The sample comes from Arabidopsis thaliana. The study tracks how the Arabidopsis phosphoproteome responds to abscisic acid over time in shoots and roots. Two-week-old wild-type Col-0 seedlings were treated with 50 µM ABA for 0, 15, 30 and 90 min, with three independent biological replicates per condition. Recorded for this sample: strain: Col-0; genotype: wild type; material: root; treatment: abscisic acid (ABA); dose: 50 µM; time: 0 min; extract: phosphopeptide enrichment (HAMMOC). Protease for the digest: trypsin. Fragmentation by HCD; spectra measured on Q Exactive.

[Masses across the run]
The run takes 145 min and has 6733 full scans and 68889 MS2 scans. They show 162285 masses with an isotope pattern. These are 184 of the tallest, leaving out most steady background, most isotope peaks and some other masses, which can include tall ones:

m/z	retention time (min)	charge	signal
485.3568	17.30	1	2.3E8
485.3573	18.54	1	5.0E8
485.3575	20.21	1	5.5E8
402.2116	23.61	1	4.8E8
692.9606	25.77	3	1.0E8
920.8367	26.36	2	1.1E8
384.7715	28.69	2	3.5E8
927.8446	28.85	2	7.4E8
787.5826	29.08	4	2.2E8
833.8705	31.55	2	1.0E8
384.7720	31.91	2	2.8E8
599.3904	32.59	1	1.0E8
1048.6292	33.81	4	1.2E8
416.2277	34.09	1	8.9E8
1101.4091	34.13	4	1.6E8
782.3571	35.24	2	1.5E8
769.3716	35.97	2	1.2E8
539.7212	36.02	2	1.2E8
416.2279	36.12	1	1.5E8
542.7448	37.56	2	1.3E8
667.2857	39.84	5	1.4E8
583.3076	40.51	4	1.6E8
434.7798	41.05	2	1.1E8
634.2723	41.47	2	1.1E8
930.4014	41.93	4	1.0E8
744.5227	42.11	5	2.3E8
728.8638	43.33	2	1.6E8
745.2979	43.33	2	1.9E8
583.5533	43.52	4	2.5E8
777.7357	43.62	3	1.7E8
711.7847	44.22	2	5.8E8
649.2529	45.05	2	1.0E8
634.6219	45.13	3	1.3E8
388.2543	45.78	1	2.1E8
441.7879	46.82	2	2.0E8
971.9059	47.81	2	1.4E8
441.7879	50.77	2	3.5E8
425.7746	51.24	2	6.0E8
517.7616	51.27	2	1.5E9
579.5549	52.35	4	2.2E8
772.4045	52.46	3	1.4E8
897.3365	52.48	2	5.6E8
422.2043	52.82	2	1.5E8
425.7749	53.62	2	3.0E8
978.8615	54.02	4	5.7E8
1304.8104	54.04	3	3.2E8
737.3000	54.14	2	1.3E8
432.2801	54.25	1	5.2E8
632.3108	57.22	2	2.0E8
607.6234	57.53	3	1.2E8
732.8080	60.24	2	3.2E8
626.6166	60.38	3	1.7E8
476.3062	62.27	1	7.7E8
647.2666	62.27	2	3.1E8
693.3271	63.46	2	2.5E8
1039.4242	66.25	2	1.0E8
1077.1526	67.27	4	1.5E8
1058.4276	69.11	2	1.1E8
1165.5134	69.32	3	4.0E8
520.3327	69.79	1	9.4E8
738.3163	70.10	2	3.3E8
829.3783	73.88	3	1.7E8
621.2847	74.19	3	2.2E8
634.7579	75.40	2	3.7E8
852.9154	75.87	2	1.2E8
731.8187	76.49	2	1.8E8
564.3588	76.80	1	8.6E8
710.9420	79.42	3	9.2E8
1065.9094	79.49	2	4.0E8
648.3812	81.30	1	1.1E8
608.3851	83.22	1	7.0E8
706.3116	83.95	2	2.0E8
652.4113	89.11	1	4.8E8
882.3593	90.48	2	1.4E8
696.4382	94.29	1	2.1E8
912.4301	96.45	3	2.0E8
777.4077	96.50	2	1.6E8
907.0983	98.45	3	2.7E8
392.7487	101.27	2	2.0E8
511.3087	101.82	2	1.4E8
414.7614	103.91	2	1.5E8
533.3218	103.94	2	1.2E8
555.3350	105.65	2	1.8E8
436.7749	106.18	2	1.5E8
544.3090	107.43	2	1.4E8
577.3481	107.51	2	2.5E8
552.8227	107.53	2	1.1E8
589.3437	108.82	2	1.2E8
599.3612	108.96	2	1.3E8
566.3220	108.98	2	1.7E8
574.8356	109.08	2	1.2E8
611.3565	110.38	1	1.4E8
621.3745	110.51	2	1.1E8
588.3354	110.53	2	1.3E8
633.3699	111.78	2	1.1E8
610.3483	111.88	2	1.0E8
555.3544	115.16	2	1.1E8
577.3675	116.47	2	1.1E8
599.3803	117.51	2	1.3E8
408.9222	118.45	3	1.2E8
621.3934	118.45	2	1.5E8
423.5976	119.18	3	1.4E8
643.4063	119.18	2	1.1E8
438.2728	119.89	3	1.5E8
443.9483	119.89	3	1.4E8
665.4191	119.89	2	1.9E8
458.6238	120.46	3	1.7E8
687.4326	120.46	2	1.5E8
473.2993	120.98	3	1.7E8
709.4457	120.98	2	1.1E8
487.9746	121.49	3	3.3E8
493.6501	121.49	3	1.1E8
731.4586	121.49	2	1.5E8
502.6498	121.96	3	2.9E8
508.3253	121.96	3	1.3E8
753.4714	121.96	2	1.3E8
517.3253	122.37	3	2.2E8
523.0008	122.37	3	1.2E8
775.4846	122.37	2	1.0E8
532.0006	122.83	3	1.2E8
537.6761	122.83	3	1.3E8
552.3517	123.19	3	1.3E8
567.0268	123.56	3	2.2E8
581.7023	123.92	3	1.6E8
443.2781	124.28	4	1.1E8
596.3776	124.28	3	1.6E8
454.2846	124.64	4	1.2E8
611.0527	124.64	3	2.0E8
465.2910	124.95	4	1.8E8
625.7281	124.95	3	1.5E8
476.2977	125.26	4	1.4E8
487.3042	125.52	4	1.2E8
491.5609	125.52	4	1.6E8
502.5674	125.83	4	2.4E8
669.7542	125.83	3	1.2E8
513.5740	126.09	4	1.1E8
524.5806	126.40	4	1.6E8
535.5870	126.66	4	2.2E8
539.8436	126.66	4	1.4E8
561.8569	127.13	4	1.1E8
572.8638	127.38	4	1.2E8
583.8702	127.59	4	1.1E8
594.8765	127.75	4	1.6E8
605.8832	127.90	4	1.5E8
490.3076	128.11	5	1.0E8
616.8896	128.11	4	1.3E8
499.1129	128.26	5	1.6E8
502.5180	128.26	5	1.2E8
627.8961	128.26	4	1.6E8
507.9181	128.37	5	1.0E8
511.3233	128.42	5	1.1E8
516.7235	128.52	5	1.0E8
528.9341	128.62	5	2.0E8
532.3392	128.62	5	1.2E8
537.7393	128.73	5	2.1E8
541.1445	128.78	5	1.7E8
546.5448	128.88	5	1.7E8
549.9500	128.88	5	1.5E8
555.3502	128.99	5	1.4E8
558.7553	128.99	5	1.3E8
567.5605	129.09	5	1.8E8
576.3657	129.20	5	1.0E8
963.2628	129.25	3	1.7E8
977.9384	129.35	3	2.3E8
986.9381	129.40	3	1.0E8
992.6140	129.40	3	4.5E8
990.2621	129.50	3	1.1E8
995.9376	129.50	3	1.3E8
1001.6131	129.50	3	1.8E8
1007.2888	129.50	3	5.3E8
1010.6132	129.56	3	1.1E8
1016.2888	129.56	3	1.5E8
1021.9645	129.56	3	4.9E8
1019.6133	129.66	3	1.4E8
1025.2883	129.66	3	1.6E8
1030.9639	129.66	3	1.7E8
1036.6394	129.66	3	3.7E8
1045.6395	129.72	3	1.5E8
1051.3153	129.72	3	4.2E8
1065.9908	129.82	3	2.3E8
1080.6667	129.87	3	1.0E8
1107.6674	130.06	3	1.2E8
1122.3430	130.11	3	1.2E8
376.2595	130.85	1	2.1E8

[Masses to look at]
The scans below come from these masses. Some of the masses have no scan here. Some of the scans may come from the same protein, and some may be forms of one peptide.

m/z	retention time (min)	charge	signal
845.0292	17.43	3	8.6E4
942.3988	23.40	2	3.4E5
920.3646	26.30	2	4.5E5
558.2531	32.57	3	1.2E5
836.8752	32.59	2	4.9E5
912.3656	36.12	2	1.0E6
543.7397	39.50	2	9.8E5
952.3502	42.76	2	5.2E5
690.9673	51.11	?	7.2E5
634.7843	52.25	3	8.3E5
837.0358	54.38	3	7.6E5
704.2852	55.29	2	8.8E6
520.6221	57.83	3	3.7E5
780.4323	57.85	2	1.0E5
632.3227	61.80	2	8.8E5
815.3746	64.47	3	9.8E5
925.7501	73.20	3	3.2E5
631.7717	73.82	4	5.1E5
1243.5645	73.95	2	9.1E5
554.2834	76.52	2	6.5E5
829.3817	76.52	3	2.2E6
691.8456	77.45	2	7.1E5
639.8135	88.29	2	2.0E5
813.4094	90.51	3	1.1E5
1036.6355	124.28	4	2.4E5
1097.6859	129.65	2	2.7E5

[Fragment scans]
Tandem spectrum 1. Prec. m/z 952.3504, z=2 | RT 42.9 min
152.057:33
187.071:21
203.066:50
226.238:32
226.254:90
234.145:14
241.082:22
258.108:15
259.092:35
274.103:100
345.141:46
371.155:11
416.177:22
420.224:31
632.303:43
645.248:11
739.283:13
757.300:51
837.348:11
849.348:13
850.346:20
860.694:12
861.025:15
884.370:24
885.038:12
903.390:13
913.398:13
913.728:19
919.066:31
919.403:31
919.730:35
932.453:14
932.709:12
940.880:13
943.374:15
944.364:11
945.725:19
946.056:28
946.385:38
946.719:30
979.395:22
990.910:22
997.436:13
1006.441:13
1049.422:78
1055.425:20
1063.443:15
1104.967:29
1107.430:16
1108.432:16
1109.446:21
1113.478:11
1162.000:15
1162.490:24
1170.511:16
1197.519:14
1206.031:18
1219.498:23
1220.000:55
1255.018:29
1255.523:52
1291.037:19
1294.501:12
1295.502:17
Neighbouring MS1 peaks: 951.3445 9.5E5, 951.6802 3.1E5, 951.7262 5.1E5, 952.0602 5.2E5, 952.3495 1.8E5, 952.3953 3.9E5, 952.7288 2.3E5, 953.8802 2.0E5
Likeliest peptide: GEAST[Phospho]EAEPMDASSNAQE (weak, 45%); GEAS[Phospho]TEAEPMDASSNAQE (very weak, 10%); another sequence or form (weak, 45%)
Source protein: ERBB-3 BINDING PROTEIN 1 (EBP1, Q96327), if the peptide is right
Peak labels (top candidate): 1049.422 y10, 187.071 b2, 258.108 b3, 345.141 b4, 259.092 y2-NH3, 757.300 b8-H3PO4

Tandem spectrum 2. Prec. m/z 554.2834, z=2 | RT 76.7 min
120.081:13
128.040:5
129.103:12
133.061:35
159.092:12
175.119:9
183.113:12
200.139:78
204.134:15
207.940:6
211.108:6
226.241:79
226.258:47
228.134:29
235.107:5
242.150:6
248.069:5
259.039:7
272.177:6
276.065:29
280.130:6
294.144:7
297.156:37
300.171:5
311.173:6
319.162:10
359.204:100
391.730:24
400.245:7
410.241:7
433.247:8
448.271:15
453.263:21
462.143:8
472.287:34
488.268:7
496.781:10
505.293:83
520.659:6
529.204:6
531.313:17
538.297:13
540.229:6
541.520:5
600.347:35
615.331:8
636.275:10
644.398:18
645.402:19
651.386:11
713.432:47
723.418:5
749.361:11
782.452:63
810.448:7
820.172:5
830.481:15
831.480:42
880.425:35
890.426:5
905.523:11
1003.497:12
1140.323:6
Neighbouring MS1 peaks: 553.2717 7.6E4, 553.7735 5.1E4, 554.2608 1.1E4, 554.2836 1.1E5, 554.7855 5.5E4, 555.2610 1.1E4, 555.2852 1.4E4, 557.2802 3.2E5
Likeliest peptide: NLS[Phospho]LQIPSR (very strong, 99%)
Source protein: RING-CH-type domain-containing protein (C24_LOCUS26184, A0A5S9YGB5)
Peak labels: 175.119 y1, 359.204 y3, 472.287 y4, 600.347 y5, 713.432 y6, 880.425 y7, 228.134 b2, 636.275 b5, 749.361 b6, 782.452 y7-H3PO4, 391.730 y7-H3PO4++, 448.271 y8-H3PO4++, 211.108 b2-NH3, 297.156 b3-H3PO4, 410.241 b4-H3PO4, 538.297 b5-H3PO4, 651.386 b6-H3PO4, 200.139 a2, 505.293 p-H3PO4++, 242.150 int LQ

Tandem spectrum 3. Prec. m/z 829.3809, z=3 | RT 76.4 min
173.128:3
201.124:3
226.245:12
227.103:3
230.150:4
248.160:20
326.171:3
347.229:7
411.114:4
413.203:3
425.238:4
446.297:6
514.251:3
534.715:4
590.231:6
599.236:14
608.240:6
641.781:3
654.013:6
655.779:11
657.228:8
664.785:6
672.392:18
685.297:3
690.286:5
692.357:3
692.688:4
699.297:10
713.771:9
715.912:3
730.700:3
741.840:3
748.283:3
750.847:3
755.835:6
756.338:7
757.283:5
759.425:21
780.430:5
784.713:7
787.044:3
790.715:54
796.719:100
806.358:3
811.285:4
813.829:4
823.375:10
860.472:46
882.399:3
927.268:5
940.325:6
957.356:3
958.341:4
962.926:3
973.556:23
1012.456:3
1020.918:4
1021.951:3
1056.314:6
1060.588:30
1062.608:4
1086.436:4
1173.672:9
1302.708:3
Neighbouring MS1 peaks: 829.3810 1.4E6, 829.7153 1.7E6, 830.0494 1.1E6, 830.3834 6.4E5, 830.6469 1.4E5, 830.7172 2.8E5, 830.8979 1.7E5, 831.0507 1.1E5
Likeliest peptide: [Acetyl]-S[Phospho]SDDERDEKELSLTSPEVVTK (weak, 55%); [Acetyl]-SS[Phospho]DDERDEKELSLTSPEVVTK (weak, 40%)
Source protein: ERBB-3 BINDING PROTEIN 1 (EBP1, Q96327)
Peak labels (top candidate): 248.160 y2, 347.229 y3, 446.297 y4, 672.392 y6, 759.425 y7, 860.472 y8, 973.556 y9, 1060.588 y10, 1173.672 y11, 1302.708 y12, 715.912 y13++, 780.430 y14++, 692.357 y18+++, 730.700 y19+++, 927.268 b7, 1056.314 b8, 657.228 b10++, 713.771 b11++, 757.283 b12++, 813.829 b13++, 1020.918 b17++, 230.150 y2-H2O, 958.341 b8-H3PO4, 1086.436 b9-H3PO4, 608.240 b10-H3PO4++, 664.785 b11-H3PO4++, 748.283 b12-H2O++, 796.719 p-H3PO4+++, 823.375 p-H2O+++, 173.128 int LS-CO, 201.124 int LS, 227.103 int PE, 326.171 int PEV, 413.203 int SPEV, 425.238 int PEVV, 692.688 y18+++ isotope

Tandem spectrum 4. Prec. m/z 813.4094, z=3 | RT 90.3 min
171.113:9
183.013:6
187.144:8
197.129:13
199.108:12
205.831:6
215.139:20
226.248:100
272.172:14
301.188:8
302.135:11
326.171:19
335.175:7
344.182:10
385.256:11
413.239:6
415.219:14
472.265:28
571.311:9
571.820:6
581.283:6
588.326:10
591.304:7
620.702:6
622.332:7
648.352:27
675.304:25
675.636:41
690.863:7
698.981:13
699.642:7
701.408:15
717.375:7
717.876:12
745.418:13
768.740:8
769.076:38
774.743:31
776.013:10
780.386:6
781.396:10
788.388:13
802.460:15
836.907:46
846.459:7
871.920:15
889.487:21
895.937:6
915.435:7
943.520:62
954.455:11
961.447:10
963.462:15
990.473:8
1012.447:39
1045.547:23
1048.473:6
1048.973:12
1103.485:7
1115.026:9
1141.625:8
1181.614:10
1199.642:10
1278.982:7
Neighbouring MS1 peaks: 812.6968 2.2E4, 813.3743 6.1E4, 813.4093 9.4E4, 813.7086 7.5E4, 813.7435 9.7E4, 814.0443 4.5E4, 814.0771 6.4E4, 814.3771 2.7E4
Likeliest peptide: RVNFALTSSS[Phospho]PGPTPTSSSVLPR (moderate, 65%); RVNFALTSS[Phospho]SPGPTPTSSSVLPR (very weak, 30%)
Source protein: RING-CH-type domain-containing protein (C24_LOCUS26184, A0A5S9YGB5)
Peak labels (top candidate): 272.172 y2, 385.256 y3, 745.418 y7, 846.459 y8, 943.520 y9, 472.265 y9++, 1141.625 y11, 571.311 y11++, 648.352 y13++, 588.326 b5, 701.408 b6, 802.460 b7, 889.487 b8, 415.219 y8-NH3++, 1181.614 y12-NH3, 591.304 y12-NH3++, 1045.547 b10-H3PO4

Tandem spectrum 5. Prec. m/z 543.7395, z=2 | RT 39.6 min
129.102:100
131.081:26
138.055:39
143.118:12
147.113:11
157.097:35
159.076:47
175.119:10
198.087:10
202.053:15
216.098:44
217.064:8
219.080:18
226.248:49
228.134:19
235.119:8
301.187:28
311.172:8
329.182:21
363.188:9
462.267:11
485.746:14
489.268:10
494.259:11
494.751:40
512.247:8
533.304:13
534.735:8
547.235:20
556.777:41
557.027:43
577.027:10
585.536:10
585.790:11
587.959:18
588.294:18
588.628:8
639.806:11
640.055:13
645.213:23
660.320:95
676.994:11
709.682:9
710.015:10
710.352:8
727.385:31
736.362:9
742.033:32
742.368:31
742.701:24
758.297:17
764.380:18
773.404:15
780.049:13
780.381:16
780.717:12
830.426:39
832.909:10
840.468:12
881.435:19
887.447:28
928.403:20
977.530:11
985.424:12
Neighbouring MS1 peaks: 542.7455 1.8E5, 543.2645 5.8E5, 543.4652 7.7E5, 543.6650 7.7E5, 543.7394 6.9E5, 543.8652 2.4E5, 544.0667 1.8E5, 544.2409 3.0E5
Likeliest peptide: TGGLLS[Phospho]DSEK (strong, 95%); TGGLLSDS[Phospho]EK (very weak, 5%)
Source protein: Transcription initiation factor TFIID subunit 5 (TAF5, Q6S7B0)
Peak labels (top candidate): 147.113 y1, 363.188 y3, 645.213 y5, 758.297 y6, 928.403 y8, 985.424 y9, 159.076 b2, 216.098 b3, 329.182 b4, 129.102 y1-H2O, 547.235 y5-H3PO4, 660.320 y6-H3PO4, 773.404 y7-H3PO4, 830.426 y8-H3PO4, 887.447 y9-H3PO4, 198.087 b3-H2O, 311.172 b4-H2O, 131.081 a2, 301.187 a4, 494.751 p-H3PO4++, 534.735 p-H2O++
Another precursor seems to contribute: GVAM[Oxidation]NPVEHPHGGGNHQHIGHASTVR (5+, m/z 543.26): 157.097 b2, 175.119 y1, 228.134 b3, 462.267 y4, 533.304 y5, 727.385 y7, 840.468 y8, 977.530 y9

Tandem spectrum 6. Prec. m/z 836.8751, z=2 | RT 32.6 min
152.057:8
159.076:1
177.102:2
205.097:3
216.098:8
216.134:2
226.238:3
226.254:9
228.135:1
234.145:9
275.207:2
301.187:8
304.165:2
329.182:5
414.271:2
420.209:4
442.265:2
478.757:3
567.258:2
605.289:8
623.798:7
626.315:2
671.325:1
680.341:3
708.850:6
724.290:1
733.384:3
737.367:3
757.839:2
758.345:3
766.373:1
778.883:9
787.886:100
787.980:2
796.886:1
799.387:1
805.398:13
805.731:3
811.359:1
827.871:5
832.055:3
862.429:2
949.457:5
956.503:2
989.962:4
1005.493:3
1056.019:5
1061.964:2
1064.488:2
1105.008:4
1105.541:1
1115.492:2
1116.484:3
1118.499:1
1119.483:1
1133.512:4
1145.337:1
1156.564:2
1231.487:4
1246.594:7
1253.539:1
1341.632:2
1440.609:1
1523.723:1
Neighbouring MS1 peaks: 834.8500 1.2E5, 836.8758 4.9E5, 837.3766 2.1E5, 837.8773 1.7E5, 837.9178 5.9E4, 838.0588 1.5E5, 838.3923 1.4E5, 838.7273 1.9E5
Against scan 5, this peptide measures about 586.27 Da heavier. The peaks in common include scan 5's b2, b3 and b4. Moved by the same mass: that scan's y1 to 733.384 (y7 here), y3 to 949.457 (y9 here), y5 to 1231.487 (y11 here).
Likeliest peptide: TGGLLS[Phospho]DSEKGQGESK (very strong, 99%)
Source protein: Transcription initiation factor TFIID subunit 5 (TAF5, Q6S7B0)
Peak labels: 234.145 y2, 420.209 y4, 605.289 y6, 733.384 y7, 862.429 y8, 949.457 y9, 1064.488 y10, 1231.487 y11, 757.839 y14++, 159.076 b2, 216.098 b3, 329.182 b4, 442.265 b5, 724.290 b7, 1253.539 b12, 216.134 y2-H2O, 1133.512 y11-H3PO4, 567.258 y11-H3PO4++, 1246.594 y12-H3PO4, 623.798 y12-H3PO4++, 680.341 y13-H3PO4++, 708.850 y14-H3PO4++, 737.367 y15-H3PO4++, 626.315 b7-H3PO4, 1341.632 b14-H3PO4, 301.187 a4, 414.271 a5, 787.886 p-H3PO4++, 827.871 p-H2O++, 228.135 int GGL, 758.345 y14++ isotope

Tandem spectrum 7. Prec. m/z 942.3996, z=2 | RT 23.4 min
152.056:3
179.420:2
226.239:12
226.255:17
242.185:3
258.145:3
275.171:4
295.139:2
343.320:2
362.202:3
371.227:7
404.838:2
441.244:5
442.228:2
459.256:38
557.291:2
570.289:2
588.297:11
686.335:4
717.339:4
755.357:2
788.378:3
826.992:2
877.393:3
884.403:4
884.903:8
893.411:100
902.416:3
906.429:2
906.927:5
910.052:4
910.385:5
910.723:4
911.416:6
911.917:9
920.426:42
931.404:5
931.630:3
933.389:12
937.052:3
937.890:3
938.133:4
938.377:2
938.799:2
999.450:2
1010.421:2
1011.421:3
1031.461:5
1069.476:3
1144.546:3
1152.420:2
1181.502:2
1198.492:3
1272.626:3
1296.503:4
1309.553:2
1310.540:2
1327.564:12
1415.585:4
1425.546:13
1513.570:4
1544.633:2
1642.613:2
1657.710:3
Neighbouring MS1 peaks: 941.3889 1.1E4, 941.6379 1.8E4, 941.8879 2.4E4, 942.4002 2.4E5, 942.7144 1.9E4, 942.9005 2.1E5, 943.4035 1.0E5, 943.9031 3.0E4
Likeliest peptide: KLEGEES[Phospho]NEAEEPSQK (strong, 95%)
Source protein: UBP1-associated protein 2A (UBA2A, Q9LES2)
Peak labels: 275.171 y2, 362.202 y3, 459.256 y4, 588.297 y5, 717.339 y6, 788.378 y7, 1031.461 y9, 1513.570 y13, 1642.613 y14, 242.185 b2, 371.227 b3, 557.291 b5, 686.335 b6, 1296.503 b11, 1425.546 b12, 258.145 y2-NH3, 441.244 y4-H2O, 442.228 y4-NH3, 570.289 y5-H2O, 1415.585 y13-H3PO4, 1544.633 y14-H3PO4, 1657.710 y15-H3PO4, 755.357 b7-H3PO4, 1069.476 b10-H3PO4, 1327.564 b12-H3PO4, 893.411 p-H3PO4++, 933.389 p-H2O++

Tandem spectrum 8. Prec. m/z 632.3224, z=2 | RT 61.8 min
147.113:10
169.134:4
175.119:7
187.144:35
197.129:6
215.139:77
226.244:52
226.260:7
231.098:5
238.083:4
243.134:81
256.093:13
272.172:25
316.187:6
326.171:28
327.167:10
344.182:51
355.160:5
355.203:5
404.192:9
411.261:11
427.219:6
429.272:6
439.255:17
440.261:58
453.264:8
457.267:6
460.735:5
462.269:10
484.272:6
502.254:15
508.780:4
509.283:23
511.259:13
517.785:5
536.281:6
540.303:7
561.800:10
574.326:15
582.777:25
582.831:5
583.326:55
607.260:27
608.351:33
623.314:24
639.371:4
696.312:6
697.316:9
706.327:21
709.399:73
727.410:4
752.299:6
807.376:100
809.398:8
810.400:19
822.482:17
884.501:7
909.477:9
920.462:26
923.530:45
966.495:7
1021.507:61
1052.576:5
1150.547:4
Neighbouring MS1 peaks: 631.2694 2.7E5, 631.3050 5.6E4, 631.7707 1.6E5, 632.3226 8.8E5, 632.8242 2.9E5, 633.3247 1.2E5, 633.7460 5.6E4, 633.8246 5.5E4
Likeliest peptide: LETITVS[Phospho]PAPR (very strong, 99%)
Source protein: Transcription initiation factor TFIID subunit 5 (TAF5, Q6S7B0)
Peak labels: 175.119 y1, 272.172 y2, 440.261 y4, 607.260 y5, 706.327 y6, 807.376 y7, 404.192 y7++, 920.462 y8, 460.735 y8++, 1021.507 y9, 511.259 y9++, 1150.547 y10, 243.134 b2, 344.182 b3, 457.267 b4, 509.283 y5-H3PO4, 608.351 y6-H3PO4, 709.399 y7-H3PO4, 355.203 y7-H3PO4++, 822.482 y8-H3PO4, 923.530 y9-H3PO4, 462.269 y9-H3PO4++, 502.254 y9-H2O++, 1052.576 y10-H3PO4, 326.171 b3-H2O, 439.255 b4-H2O, 540.303 b5-H2O, 639.371 b6-H2O, 215.139 a2, 316.187 a3, 429.272 a4, 583.326 p-H3PO4++, 623.314 p-H2O++, 231.098 int ET

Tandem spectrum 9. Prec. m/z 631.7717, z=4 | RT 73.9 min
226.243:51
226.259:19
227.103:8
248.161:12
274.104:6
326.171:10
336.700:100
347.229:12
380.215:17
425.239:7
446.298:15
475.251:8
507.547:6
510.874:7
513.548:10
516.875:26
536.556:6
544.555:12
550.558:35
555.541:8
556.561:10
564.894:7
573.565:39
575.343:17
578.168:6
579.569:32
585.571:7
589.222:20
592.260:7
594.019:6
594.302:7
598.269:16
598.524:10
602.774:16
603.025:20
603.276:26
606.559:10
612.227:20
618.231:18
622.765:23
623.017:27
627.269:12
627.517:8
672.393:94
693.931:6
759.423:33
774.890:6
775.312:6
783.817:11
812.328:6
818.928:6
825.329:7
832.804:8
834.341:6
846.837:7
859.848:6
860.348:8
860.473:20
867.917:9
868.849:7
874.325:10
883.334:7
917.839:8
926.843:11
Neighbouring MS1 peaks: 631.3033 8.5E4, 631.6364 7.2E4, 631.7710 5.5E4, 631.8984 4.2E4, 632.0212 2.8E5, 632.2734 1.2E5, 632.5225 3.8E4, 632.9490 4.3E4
Likeliest peptide: SS[Phospho]DDERDEKELS[Phospho]LTSPEVVTK (weak, 40%); S[Phospho]S[Phospho]DDERDEKELSLTSPEVVTK (very weak, 30%); S[Phospho]SDDERDEKELS[Phospho]LTSPEVVTK (very weak, 20%)
Source protein: ERBB-3 BINDING PROTEIN 1 (EBP1, Q96327)
Peak labels (top candidate): 248.161 y2, 347.229 y3, 446.298 y4, 575.343 y5, 672.393 y6, 336.700 y6++, 759.423 y7, 380.215 y7++, 860.473 y8, 832.804 b13++, 555.541 b13+++, 883.334 b14++, 589.222 b14+++, 926.843 b15++, 618.231 b15+++, 783.817 b13-H3PO4++, 834.341 b14-H3PO4++, 874.325 b14-H2O++, 917.839 b15-H2O++, 627.269 p-H2O++++, 627.517 p-NH3++++, 227.103 int PE, 326.171 int PEV, 425.239 int PEVV

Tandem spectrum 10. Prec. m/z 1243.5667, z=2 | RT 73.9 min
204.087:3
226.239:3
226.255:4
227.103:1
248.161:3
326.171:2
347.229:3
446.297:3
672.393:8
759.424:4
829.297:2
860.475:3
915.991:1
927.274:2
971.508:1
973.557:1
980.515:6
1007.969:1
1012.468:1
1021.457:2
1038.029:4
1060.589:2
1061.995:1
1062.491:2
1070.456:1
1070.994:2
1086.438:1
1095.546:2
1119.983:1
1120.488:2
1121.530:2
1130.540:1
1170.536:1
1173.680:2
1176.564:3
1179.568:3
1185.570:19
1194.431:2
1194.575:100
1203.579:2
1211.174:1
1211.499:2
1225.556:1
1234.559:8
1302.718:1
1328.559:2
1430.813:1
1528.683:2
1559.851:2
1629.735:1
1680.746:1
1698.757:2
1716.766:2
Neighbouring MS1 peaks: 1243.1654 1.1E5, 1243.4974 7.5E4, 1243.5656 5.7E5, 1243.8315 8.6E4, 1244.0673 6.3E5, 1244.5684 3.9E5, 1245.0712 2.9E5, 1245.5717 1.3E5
Likeliest peptide: [Acetyl]-SS[Phospho]DDERDEKELSLTSPEVVTK (moderate, 65%); [Acetyl]-S[Phospho]SDDERDEKELSLTSPEVVTK (very weak, 35%)
Source protein: ERBB-3 BINDING PROTEIN 1 (EBP1, Q96327)
Peak labels (top candidate): 248.161 y2, 347.229 y3, 446.297 y4, 672.393 y6, 759.424 y7, 860.475 y8, 973.557 y9, 1060.589 y10, 1173.680 y11, 1302.718 y12, 1430.813 y13, 1559.851 y14, 915.991 y16++, 980.515 y17++, 1038.029 y18++, 1095.546 y19++, 927.274 b7, 1070.456 b18++, 1119.983 b19++, 971.508 y17-H2O++, 1170.536 y20-NH3++, 829.297 b7-H3PO4, 1086.438 b9-H3PO4, 1328.559 b11-H3PO4, 1528.683 b13-H3PO4, 1629.735 b14-H3PO4, 1716.766 b15-H3PO4, 1021.457 b18-H3PO4++, 1070.994 b19-H3PO4++, 1121.530 b20-H3PO4++, 1194.575 p-H3PO4++, 1234.559 p-H2O++, 227.103 int PE, 326.171 int PEV, 1120.488 b19++ isotope

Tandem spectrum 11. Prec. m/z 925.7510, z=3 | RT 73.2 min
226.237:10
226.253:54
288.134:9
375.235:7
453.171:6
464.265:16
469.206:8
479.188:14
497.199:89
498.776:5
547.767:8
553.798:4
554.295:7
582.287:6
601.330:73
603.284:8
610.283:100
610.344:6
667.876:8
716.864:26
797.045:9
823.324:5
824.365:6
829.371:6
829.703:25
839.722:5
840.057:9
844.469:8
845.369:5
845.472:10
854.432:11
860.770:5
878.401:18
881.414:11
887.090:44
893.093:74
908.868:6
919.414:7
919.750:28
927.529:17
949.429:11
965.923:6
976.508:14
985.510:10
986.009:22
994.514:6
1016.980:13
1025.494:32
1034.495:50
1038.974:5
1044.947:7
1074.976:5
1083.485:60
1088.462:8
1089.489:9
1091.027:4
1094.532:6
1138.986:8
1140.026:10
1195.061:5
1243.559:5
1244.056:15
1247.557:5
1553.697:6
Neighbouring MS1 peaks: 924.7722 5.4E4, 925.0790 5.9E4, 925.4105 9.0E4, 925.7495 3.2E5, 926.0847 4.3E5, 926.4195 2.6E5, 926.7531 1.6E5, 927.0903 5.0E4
Likeliest peptide: [Acetyl]-TDTHIPGNPNSS[Phospho]PIQS[Phospho]PTKPESLR (moderate, 75%); [Acetyl]-TDTHIPGNPNS[Phospho]SPIQS[Phospho]PTKPESLR (very weak, 15%)
Source protein: Guanylate kinase 3, chloroplastic (GK3, Q94JM2)
Peak labels (top candidate): 375.235 y3, 601.330 y5, 927.529 y8, 464.265 y8++, 1094.532 y9, 547.767 y9++, 716.864 y12++, 949.429 y16++, 1083.485 y19++, 1140.026 y20++, 839.722 y22+++, 497.199 b4, 610.283 b5, 878.401 b8, 1089.489 b10, 498.776 y9-H3PO4++, 603.284 y10-NH3++, 667.876 y12-H3PO4++, 1034.495 y19-H3PO4++, 1074.976 y19-NH3++, 479.188 b4-H2O, 1038.974 b19-H3PO4++, 469.206 a4, 582.287 a5, 893.093 p-H3PO4+++, 919.750 p-H2O+++, 840.057 y22+++ isotope

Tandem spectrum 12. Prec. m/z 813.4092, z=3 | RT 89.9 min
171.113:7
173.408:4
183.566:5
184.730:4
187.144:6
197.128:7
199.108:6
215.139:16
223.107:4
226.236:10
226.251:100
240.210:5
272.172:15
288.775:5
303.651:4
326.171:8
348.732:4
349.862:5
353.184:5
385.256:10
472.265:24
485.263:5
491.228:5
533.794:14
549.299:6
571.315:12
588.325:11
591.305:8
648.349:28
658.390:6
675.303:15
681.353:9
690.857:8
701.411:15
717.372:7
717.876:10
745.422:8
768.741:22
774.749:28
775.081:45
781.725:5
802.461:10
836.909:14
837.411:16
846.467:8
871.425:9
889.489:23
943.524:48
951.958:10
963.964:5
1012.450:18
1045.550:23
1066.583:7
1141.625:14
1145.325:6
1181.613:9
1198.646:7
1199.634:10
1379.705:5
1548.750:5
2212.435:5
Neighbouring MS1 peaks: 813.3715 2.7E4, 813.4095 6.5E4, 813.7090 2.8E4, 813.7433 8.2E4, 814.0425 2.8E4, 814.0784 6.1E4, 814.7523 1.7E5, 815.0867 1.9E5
Likeliest peptide: RVNFALTSSS[Phospho]PGPTPTSSSVLPR (weak, 60%); RVNFALTSS[Phospho]SPGPTPTSSSVLPR (very weak, 35%)
Source protein: RING-CH-type domain-containing protein (C24_LOCUS26184, A0A5S9YGB5)
Peak labels (top candidate): 272.172 y2, 385.256 y3, 658.390 y6, 745.422 y7, 846.467 y8, 943.524 y9, 472.265 y9++, 1141.625 y11, 571.315 y11++, 1198.646 y12, 648.349 y13++, 588.325 b5, 701.411 b6, 802.461 b7, 889.489 b8, 1181.613 y12-NH3, 1045.550 b10-H3PO4, 353.184 int PGPT

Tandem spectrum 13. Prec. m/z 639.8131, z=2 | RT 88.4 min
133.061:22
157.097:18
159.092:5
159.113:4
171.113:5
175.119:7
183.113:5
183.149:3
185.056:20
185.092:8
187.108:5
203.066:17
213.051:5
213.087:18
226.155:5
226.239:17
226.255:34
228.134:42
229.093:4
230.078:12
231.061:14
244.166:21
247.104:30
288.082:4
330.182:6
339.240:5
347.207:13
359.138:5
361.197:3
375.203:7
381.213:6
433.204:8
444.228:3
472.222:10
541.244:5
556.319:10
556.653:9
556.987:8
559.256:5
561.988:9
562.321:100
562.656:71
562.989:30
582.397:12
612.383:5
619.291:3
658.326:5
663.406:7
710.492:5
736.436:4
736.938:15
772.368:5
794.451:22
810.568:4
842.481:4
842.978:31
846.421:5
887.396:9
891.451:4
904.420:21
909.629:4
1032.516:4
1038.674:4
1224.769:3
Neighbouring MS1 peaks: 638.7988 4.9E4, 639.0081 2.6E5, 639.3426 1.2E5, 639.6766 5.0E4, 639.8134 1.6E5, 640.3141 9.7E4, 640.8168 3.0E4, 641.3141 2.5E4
Likeliest peptide: GVAFPTC[Carbamidomethyl]ISVNN (very strong, 99%)
Source protein: ERBB-3 BINDING PROTEIN 1 (EBP1, Q96327)
Peak labels: 133.061 y1, 247.104 y2, 433.204 y4, 904.420 y8, 157.097 b2, 228.134 b3, 375.203 b4, 846.421 b8, 1032.516 b10, 229.093 y2-H2O, 230.078 y2-NH3, 887.396 y8-NH3, 347.207 a4, 359.138 int PTC[Carbamidomethyl], 472.222 int PTC[Carbamidomethyl]I, 559.256 int PTC[Carbamidomethyl]IS, 658.326 int PTC[Carbamidomethyl]ISV

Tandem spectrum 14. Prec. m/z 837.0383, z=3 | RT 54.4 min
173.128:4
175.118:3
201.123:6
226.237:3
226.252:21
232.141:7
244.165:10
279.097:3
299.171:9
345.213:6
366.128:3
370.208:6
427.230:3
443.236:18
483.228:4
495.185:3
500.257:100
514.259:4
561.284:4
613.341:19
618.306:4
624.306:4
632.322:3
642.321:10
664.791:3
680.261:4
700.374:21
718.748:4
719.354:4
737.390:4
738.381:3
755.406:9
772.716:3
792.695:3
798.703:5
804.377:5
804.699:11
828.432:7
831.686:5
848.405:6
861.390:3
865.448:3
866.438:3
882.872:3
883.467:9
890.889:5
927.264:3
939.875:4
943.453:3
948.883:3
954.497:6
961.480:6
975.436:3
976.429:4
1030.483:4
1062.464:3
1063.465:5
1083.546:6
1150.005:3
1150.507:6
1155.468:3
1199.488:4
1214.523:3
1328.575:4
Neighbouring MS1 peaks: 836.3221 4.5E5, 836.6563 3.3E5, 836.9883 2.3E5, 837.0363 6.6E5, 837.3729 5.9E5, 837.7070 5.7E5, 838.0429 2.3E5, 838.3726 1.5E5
Likeliest peptide: IGQAGSGALQAENDS[Phospho]SDQSIGPNGR (moderate, 80%); IGQAGSGALQAENDSS[Phospho]DQSIGPNGR (very weak, 15%)
Source protein: Transcription initiation factor TFIID subunit 5 (TAF5, Q6S7B0)
Peak labels (top candidate): 175.118 y1, 232.141 y2, 443.236 y4, 500.257 y5, 613.341 y6, 700.374 y7, 828.432 y8, 943.453 y9, 1030.483 y10, 299.171 b3, 370.208 b4, 427.230 b5, 514.259 b6, 642.321 b8, 755.406 b9, 883.467 b10, 954.497 b11, 1083.546 b12, 483.228 y5-NH3, 1328.575 y13-H3PO4, 664.791 y13-H3PO4++, 624.306 b8-H2O, 737.390 b9-H2O, 738.381 b9-NH3, 865.448 b10-H2O, 866.438 b10-NH3, 804.377 p-H3PO4+++, 173.128 int SI-CO, 201.123 int SI

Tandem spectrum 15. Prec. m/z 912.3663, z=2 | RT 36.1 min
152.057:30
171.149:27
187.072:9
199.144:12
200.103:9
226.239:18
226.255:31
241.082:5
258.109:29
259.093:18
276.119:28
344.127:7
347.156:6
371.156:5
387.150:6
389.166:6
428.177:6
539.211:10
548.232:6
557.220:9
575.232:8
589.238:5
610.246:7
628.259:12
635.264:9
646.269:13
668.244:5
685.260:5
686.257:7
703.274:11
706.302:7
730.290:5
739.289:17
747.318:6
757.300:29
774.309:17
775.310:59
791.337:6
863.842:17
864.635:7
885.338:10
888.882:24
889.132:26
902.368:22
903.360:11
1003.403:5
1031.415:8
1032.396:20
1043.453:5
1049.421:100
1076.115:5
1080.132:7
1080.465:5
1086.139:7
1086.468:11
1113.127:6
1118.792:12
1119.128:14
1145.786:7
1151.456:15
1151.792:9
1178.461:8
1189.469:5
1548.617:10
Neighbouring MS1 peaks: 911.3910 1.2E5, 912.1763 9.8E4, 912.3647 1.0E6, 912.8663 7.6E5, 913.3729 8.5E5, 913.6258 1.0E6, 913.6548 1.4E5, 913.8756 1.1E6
Likeliest peptide: GEASTEAEPMDASSNAQE (very strong, 99%)
Source protein: ERBB-3 BINDING PROTEIN 1 (EBP1, Q96327)
Peak labels: 276.119 y2, 347.156 y3, 548.232 y5, 635.264 y6, 706.302 y7, 1049.421 y10, 1178.461 y11, 187.072 b2, 258.109 b3, 575.232 b6, 646.269 b7, 775.310 b8, 1003.403 b10, 1189.469 b12, 1548.617 b16, 259.093 y2-NH3, 1031.415 y10-H2O, 1032.396 y10-NH3, 428.177 b5-H2O, 557.220 b6-H2O, 628.259 b7-H2O, 757.300 b8-H2O, 747.318 a8, 903.360 p-H2O++, 200.103 int AQ, 344.127 int PMD, 389.166 int EAST

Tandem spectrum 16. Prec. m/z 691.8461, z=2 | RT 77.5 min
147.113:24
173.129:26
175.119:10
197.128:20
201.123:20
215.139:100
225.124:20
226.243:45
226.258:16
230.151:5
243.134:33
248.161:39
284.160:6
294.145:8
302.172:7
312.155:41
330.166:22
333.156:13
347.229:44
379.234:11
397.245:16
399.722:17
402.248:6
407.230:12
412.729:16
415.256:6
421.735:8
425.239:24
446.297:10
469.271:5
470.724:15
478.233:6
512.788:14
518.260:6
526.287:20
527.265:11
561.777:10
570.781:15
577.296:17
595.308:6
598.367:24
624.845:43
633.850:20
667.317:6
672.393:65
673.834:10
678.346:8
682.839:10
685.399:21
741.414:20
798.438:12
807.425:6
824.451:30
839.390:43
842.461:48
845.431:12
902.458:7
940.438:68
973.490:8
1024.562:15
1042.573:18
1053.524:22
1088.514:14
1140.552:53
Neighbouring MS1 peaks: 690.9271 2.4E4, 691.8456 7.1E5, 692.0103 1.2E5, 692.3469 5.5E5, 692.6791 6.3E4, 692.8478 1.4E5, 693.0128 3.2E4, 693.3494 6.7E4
Likeliest peptide: ELSLTS[Phospho]PEVVTK (very strong, 99%)
Source protein: ERBB-3 BINDING PROTEIN 1 (EBP1, Q96327)
Peak labels: 147.113 y1, 248.161 y2, 347.229 y3, 446.297 y4, 672.393 y6, 839.390 y7, 940.438 y8, 470.724 y8++, 1053.524 y9, 527.265 y9++, 1140.552 y10, 570.781 y10++, 243.134 b2, 330.166 b3, 230.151 y2-H2O, 741.414 y7-H3PO4, 842.461 y8-H3PO4, 421.735 y8-H3PO4++, 518.260 y9-H2O++, 1042.573 y10-H3PO4, 561.777 y10-H2O++, 225.124 b2-H2O, 312.155 b3-H2O, 425.239 b4-H2O, 526.287 b5-H2O, 215.139 a2, 302.172 a3, 682.839 p-H2O++, 173.129 int LS-CO, 201.123 int LS, 415.256 int LSLT
Another precursor seems to contribute: FGQVGVGNNLDQC[Carbamidomethyl]SPVQVR (3+, m/z 692.01): 175.119 y1, 333.156 b3, 402.248 y3, 598.367 y5, 685.399 y6, 845.431 y7, 973.490 y8, 1088.514 y9

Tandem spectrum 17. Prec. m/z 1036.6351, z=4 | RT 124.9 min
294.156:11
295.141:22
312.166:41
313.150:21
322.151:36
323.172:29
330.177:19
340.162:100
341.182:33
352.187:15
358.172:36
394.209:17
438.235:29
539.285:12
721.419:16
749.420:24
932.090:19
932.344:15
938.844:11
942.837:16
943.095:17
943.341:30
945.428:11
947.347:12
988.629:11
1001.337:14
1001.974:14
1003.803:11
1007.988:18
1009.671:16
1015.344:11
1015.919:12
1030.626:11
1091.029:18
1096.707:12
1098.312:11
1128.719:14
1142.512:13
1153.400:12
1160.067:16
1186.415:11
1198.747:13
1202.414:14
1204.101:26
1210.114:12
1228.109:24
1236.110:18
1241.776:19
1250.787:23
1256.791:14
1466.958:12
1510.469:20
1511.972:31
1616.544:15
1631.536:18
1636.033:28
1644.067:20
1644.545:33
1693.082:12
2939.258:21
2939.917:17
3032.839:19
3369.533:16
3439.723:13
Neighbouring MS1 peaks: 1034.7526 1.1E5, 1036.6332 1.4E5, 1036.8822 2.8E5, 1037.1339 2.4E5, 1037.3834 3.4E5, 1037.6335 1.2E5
Likeliest peptide: unidentified

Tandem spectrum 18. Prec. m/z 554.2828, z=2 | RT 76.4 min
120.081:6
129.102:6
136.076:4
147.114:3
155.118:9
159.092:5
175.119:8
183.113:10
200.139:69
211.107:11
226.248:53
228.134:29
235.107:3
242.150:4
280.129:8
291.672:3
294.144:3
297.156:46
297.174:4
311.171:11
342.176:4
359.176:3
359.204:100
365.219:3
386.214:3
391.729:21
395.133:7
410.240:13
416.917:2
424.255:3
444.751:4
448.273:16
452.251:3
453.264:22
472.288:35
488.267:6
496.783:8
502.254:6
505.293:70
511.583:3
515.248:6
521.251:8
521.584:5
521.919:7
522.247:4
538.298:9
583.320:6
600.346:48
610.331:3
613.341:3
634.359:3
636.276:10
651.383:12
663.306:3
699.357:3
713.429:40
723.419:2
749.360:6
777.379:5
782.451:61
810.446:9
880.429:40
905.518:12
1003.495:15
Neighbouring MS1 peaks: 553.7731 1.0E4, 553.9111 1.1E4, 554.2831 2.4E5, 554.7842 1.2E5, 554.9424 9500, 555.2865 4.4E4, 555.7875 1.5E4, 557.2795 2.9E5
The same precursor as scan 2 and at about the same time. Recurring here: that scan's b5, b6, y1, y3, y4, y5, y6 and y7.
Likeliest peptide: NLS[Phospho]LQIPSR (very strong, 99%)
Source protein: RING-CH-type domain-containing protein (C24_LOCUS26184, A0A5S9YGB5)
Peak labels: 175.119 y1, 359.204 y3, 472.288 y4, 600.346 y5, 713.429 y6, 880.429 y7, 228.134 b2, 395.133 b3, 636.276 b5, 749.360 b6, 342.176 y3-NH3, 583.320 y5-NH3, 291.672 y5-H2O++, 782.451 y7-H3PO4, 391.729 y7-H3PO4++, 448.273 y8-H3PO4++, 211.107 b2-NH3, 297.156 b3-H3PO4, 410.240 b4-H3PO4, 538.298 b5-H3PO4, 651.383 b6-H3PO4, 200.139 a2, 505.293 p-H3PO4++, 242.150 int LQ

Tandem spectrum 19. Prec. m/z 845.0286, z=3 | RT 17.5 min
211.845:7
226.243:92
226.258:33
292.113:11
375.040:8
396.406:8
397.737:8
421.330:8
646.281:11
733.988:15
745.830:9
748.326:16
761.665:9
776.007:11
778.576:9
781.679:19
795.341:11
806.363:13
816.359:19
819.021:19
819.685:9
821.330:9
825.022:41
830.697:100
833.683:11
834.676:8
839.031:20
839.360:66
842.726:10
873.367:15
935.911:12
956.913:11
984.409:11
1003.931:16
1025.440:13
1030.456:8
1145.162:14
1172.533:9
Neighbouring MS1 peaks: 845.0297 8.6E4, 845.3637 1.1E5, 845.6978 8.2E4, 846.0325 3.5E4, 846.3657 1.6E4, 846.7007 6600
Likeliest peptide: unidentified

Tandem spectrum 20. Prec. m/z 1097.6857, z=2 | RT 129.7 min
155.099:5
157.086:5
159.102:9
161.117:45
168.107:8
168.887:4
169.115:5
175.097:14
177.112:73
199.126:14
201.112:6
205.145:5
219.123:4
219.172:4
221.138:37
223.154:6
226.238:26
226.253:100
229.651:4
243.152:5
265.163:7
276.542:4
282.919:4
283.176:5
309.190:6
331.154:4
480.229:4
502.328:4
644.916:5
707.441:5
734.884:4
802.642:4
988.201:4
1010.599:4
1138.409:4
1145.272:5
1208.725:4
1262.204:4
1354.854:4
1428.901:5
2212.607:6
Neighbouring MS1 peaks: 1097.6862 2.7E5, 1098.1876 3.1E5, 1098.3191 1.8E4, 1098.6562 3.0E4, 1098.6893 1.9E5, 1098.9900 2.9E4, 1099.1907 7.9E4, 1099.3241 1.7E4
Likeliest peptide: unknown

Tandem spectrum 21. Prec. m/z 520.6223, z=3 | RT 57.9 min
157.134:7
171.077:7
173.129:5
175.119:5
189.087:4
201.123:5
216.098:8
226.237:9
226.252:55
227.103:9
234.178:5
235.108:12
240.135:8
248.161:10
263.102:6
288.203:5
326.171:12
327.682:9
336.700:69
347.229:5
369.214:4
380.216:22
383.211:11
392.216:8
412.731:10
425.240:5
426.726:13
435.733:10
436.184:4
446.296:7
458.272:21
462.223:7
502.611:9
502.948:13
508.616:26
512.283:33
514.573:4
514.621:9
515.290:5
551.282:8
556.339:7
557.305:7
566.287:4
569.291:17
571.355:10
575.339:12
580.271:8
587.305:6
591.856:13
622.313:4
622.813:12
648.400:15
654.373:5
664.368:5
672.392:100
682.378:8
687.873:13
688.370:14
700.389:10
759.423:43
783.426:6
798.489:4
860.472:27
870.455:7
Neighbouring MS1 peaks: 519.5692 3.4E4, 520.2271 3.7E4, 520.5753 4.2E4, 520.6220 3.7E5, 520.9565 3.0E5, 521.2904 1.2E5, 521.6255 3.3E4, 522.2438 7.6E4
Relative to scan 16, the neutral mass is about 177.17 Da heavier. Shared peaks include scan 16's y2, y3, y4 and y6.
Likeliest peptide: EKELSLTSPEVVTK (very strong, 99%)
Source protein: ERBB-3 BINDING PROTEIN 1 (EBP1, Q96327)
Peak labels: 248.161 y2, 347.229 y3, 446.296 y4, 575.339 y5, 672.392 y6, 336.700 y6++, 759.423 y7, 380.216 y7++, 860.472 y8, 587.305 b5, 700.389 b6, 240.135 b2-H2O, 569.291 b5-H2O, 682.378 b6-H2O, 783.426 b7-H2O, 392.216 b7-H2O++, 870.455 b8-H2O, 435.733 b8-H2O++, 514.621 p-H2O+++, 171.077 int TS-H2O, 173.129 int LS-CO, 189.087 int TS, 201.123 int LS, 227.103 int PE, 326.171 int PEV, 425.240 int PEVV

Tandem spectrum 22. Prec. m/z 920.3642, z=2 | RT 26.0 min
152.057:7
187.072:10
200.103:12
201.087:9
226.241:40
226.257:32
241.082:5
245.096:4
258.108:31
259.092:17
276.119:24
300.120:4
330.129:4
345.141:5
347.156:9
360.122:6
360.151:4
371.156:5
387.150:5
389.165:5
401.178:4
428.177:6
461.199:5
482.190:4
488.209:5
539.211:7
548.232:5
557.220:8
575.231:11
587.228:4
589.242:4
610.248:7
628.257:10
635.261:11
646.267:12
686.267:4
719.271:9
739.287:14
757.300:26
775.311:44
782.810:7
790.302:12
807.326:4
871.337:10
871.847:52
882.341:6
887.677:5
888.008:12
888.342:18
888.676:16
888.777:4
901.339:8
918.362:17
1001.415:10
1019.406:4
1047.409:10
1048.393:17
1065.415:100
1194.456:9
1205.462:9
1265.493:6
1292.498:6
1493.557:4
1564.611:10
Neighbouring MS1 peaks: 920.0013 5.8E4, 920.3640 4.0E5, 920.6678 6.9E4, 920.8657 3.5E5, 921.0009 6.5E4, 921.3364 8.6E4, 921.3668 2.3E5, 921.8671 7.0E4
Compared with scan 15, the neutral mass is about 16.00 Da heavier. The peaks in common include scan 15's b3, b6, b7, b8, y2, y3, y5 and y6. Shifted by that mass: scan 15's b10 to 1019.406, b12 to 1205.462, b16 to 1564.611, y10 to 1065.415, y11 to 1194.456.
Likeliest peptide: GEASTEAEPM[Oxidation]DASSNAQE (very strong, 99%)
Source protein: ERBB-3 BINDING PROTEIN 1 (EBP1, Q96327)
Peak labels: 276.119 y2, 347.156 y3, 461.199 y4, 548.232 y5, 635.261 y6, 1065.415 y10, 1194.456 y11, 1265.493 y12, 187.072 b2, 258.108 b3, 345.141 b4, 575.231 b6, 646.267 b7, 775.311 b8, 1019.406 b10, 1205.462 b12, 1292.498 b13, 1493.557 b15, 1564.611 b16, 259.092 y2-NH3, 330.129 y3-NH3, 1001.415 y10-CH4SO, 1047.409 y10-H2O, 1048.393 y10-NH3, 428.177 b5-H2O, 557.220 b6-H2O, 628.257 b7-H2O, 757.300 b8-H2O, 200.103 int AQ, 201.087 int EA, 245.096 int PM[Oxidation], 360.122 int PM[Oxidation]D, 360.151 int ASSN, 389.165 int EAST, 401.178 int SNAQ

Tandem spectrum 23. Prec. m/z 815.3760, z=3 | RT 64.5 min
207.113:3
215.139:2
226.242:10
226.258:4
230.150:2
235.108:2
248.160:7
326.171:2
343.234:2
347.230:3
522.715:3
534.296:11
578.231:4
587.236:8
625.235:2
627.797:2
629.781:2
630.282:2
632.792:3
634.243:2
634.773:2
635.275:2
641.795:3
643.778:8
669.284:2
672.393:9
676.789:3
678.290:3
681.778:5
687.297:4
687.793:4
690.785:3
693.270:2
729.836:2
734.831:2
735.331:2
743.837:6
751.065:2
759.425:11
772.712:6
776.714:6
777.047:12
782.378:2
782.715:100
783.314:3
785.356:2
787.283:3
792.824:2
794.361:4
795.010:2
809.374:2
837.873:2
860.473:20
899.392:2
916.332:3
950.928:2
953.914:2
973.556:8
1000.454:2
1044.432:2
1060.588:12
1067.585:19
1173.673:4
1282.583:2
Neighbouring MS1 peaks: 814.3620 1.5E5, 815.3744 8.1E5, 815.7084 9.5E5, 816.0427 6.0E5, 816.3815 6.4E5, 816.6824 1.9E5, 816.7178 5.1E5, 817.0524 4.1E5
Compared with scan 16, this peptide measures about 1061.43 Da heavier. The peaks in common include that scan's y2, y3 and y6.
Likeliest peptide: SS[Phospho]DDERDEKELSLTSPEVVTK (weak, 50%); S[Phospho]SDDERDEKELSLTSPEVVTK (weak, 45%)
Source protein: ERBB-3 BINDING PROTEIN 1 (EBP1, Q96327)
Peak labels (top candidate): 248.160 y2, 347.230 y3, 672.393 y6, 759.425 y7, 860.473 y8, 973.556 y9, 1060.588 y10, 1173.673 y11, 792.824 b13++, 230.150 y2-H2O, 215.139 y4-NH3++, 787.283 b7-H3PO4, 916.332 b8-H3PO4, 1044.432 b9-H3PO4, 522.715 b9-H3PO4++, 587.236 b10-H3PO4++, 643.778 b11-H3PO4++, 687.297 b12-H3PO4++, 743.837 b13-H3PO4++, 794.361 b14-H3PO4++, 837.873 b15-H3PO4++, 950.928 b17-H3PO4++, 1000.454 b18-H3PO4++, 782.715 p-H3PO4+++, 809.374 p-H2O+++, 326.171 int PEV, 687.793 b12-H3PO4++ isotope

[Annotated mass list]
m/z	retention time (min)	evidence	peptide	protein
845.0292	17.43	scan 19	no label	-
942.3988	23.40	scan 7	KLEGEES[Phospho]NEAEEPSQK	UBA2A
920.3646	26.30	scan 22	GEASTEAEPM[Oxidation]DASSNAQE	EBP1
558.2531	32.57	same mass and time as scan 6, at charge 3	TGGLLS[Phospho]DSEKGQGESK	TAF5
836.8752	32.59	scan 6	TGGLLS[Phospho]DSEKGQGESK	TAF5
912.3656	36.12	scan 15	GEASTEAEPMDASSNAQE	EBP1
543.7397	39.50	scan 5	TGGLLS[Phospho]DSEK (site uncertain)	TAF5
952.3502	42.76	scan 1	GEAST[Phospho]EAEPMDASSNAQE (only a guess)	EBP1, if the peptide is right
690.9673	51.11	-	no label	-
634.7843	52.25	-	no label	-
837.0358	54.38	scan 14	IGQAGSGALQAENDS[Phospho]SDQSIGPNGR (site uncertain)	TAF5
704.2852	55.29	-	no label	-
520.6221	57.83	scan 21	EKELSLTSPEVVTK	EBP1
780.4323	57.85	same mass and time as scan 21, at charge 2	EKELSLTSPEVVTK	EBP1
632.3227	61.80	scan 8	LETITVS[Phospho]PAPR	TAF5
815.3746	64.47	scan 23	SS[Phospho]DDERDEKELSLTSPEVVTK (site uncertain)	EBP1
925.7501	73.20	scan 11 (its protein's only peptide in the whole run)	[Acetyl]-TDTHIPGNPNSS[Phospho]PIQS[Phospho]PTKPESLR (site uncertain)	GK3 (rests on one peptide)
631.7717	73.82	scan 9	SS[Phospho]DDERDEKELS[Phospho]LTSPEVVTK (site uncertain)	EBP1
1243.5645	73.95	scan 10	[Acetyl]-SS[Phospho]DDERDEKELSLTSPEVVTK (site uncertain)	EBP1
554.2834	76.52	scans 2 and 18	NLS[Phospho]LQIPSR	RING-CH-type domain-containing protein (A0A5S9YGB5)
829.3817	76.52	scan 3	[Acetyl]-S[Phospho]SDDERDEKELSLTSPEVVTK (site uncertain)	EBP1
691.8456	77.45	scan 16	ELSLTS[Phospho]PEVVTK	EBP1
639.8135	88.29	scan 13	GVAFPTC[Carbamidomethyl]ISVNN	EBP1
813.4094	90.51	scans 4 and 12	RVNFALTSSS[Phospho]PGPTPTSSSVLPR (site uncertain)	RING-CH-type domain-containing protein (A0A5S9YGB5)
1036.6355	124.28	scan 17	no label	-
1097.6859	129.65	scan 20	no label	-

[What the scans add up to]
- Scans 2, 4, 12 and 18: 2 peptides of RING-CH-type domain-containing protein (C24_LOCUS26184, A0A5S9YGB5). These scans cover residues 46-54 and 78-100 of its 494 residues.
- Scans 3, 9, 10, 13, 15, 16, 21, 22 and 23: 5 peptides of ERBB-3 BINDING PROTEIN 1 (EBP1, Q96327). These scans cover residues 2-22, 76-87 and 375-392 of its 392 residues. Scan 1 may belong here too.
- Scans 5, 6, 8 and 14: 4 peptides of Transcription initiation factor TFIID subunit 5 (TAF5, Q6S7B0). These scans cover residues 243-258, 297-307 and 384-408 of its 669 residues.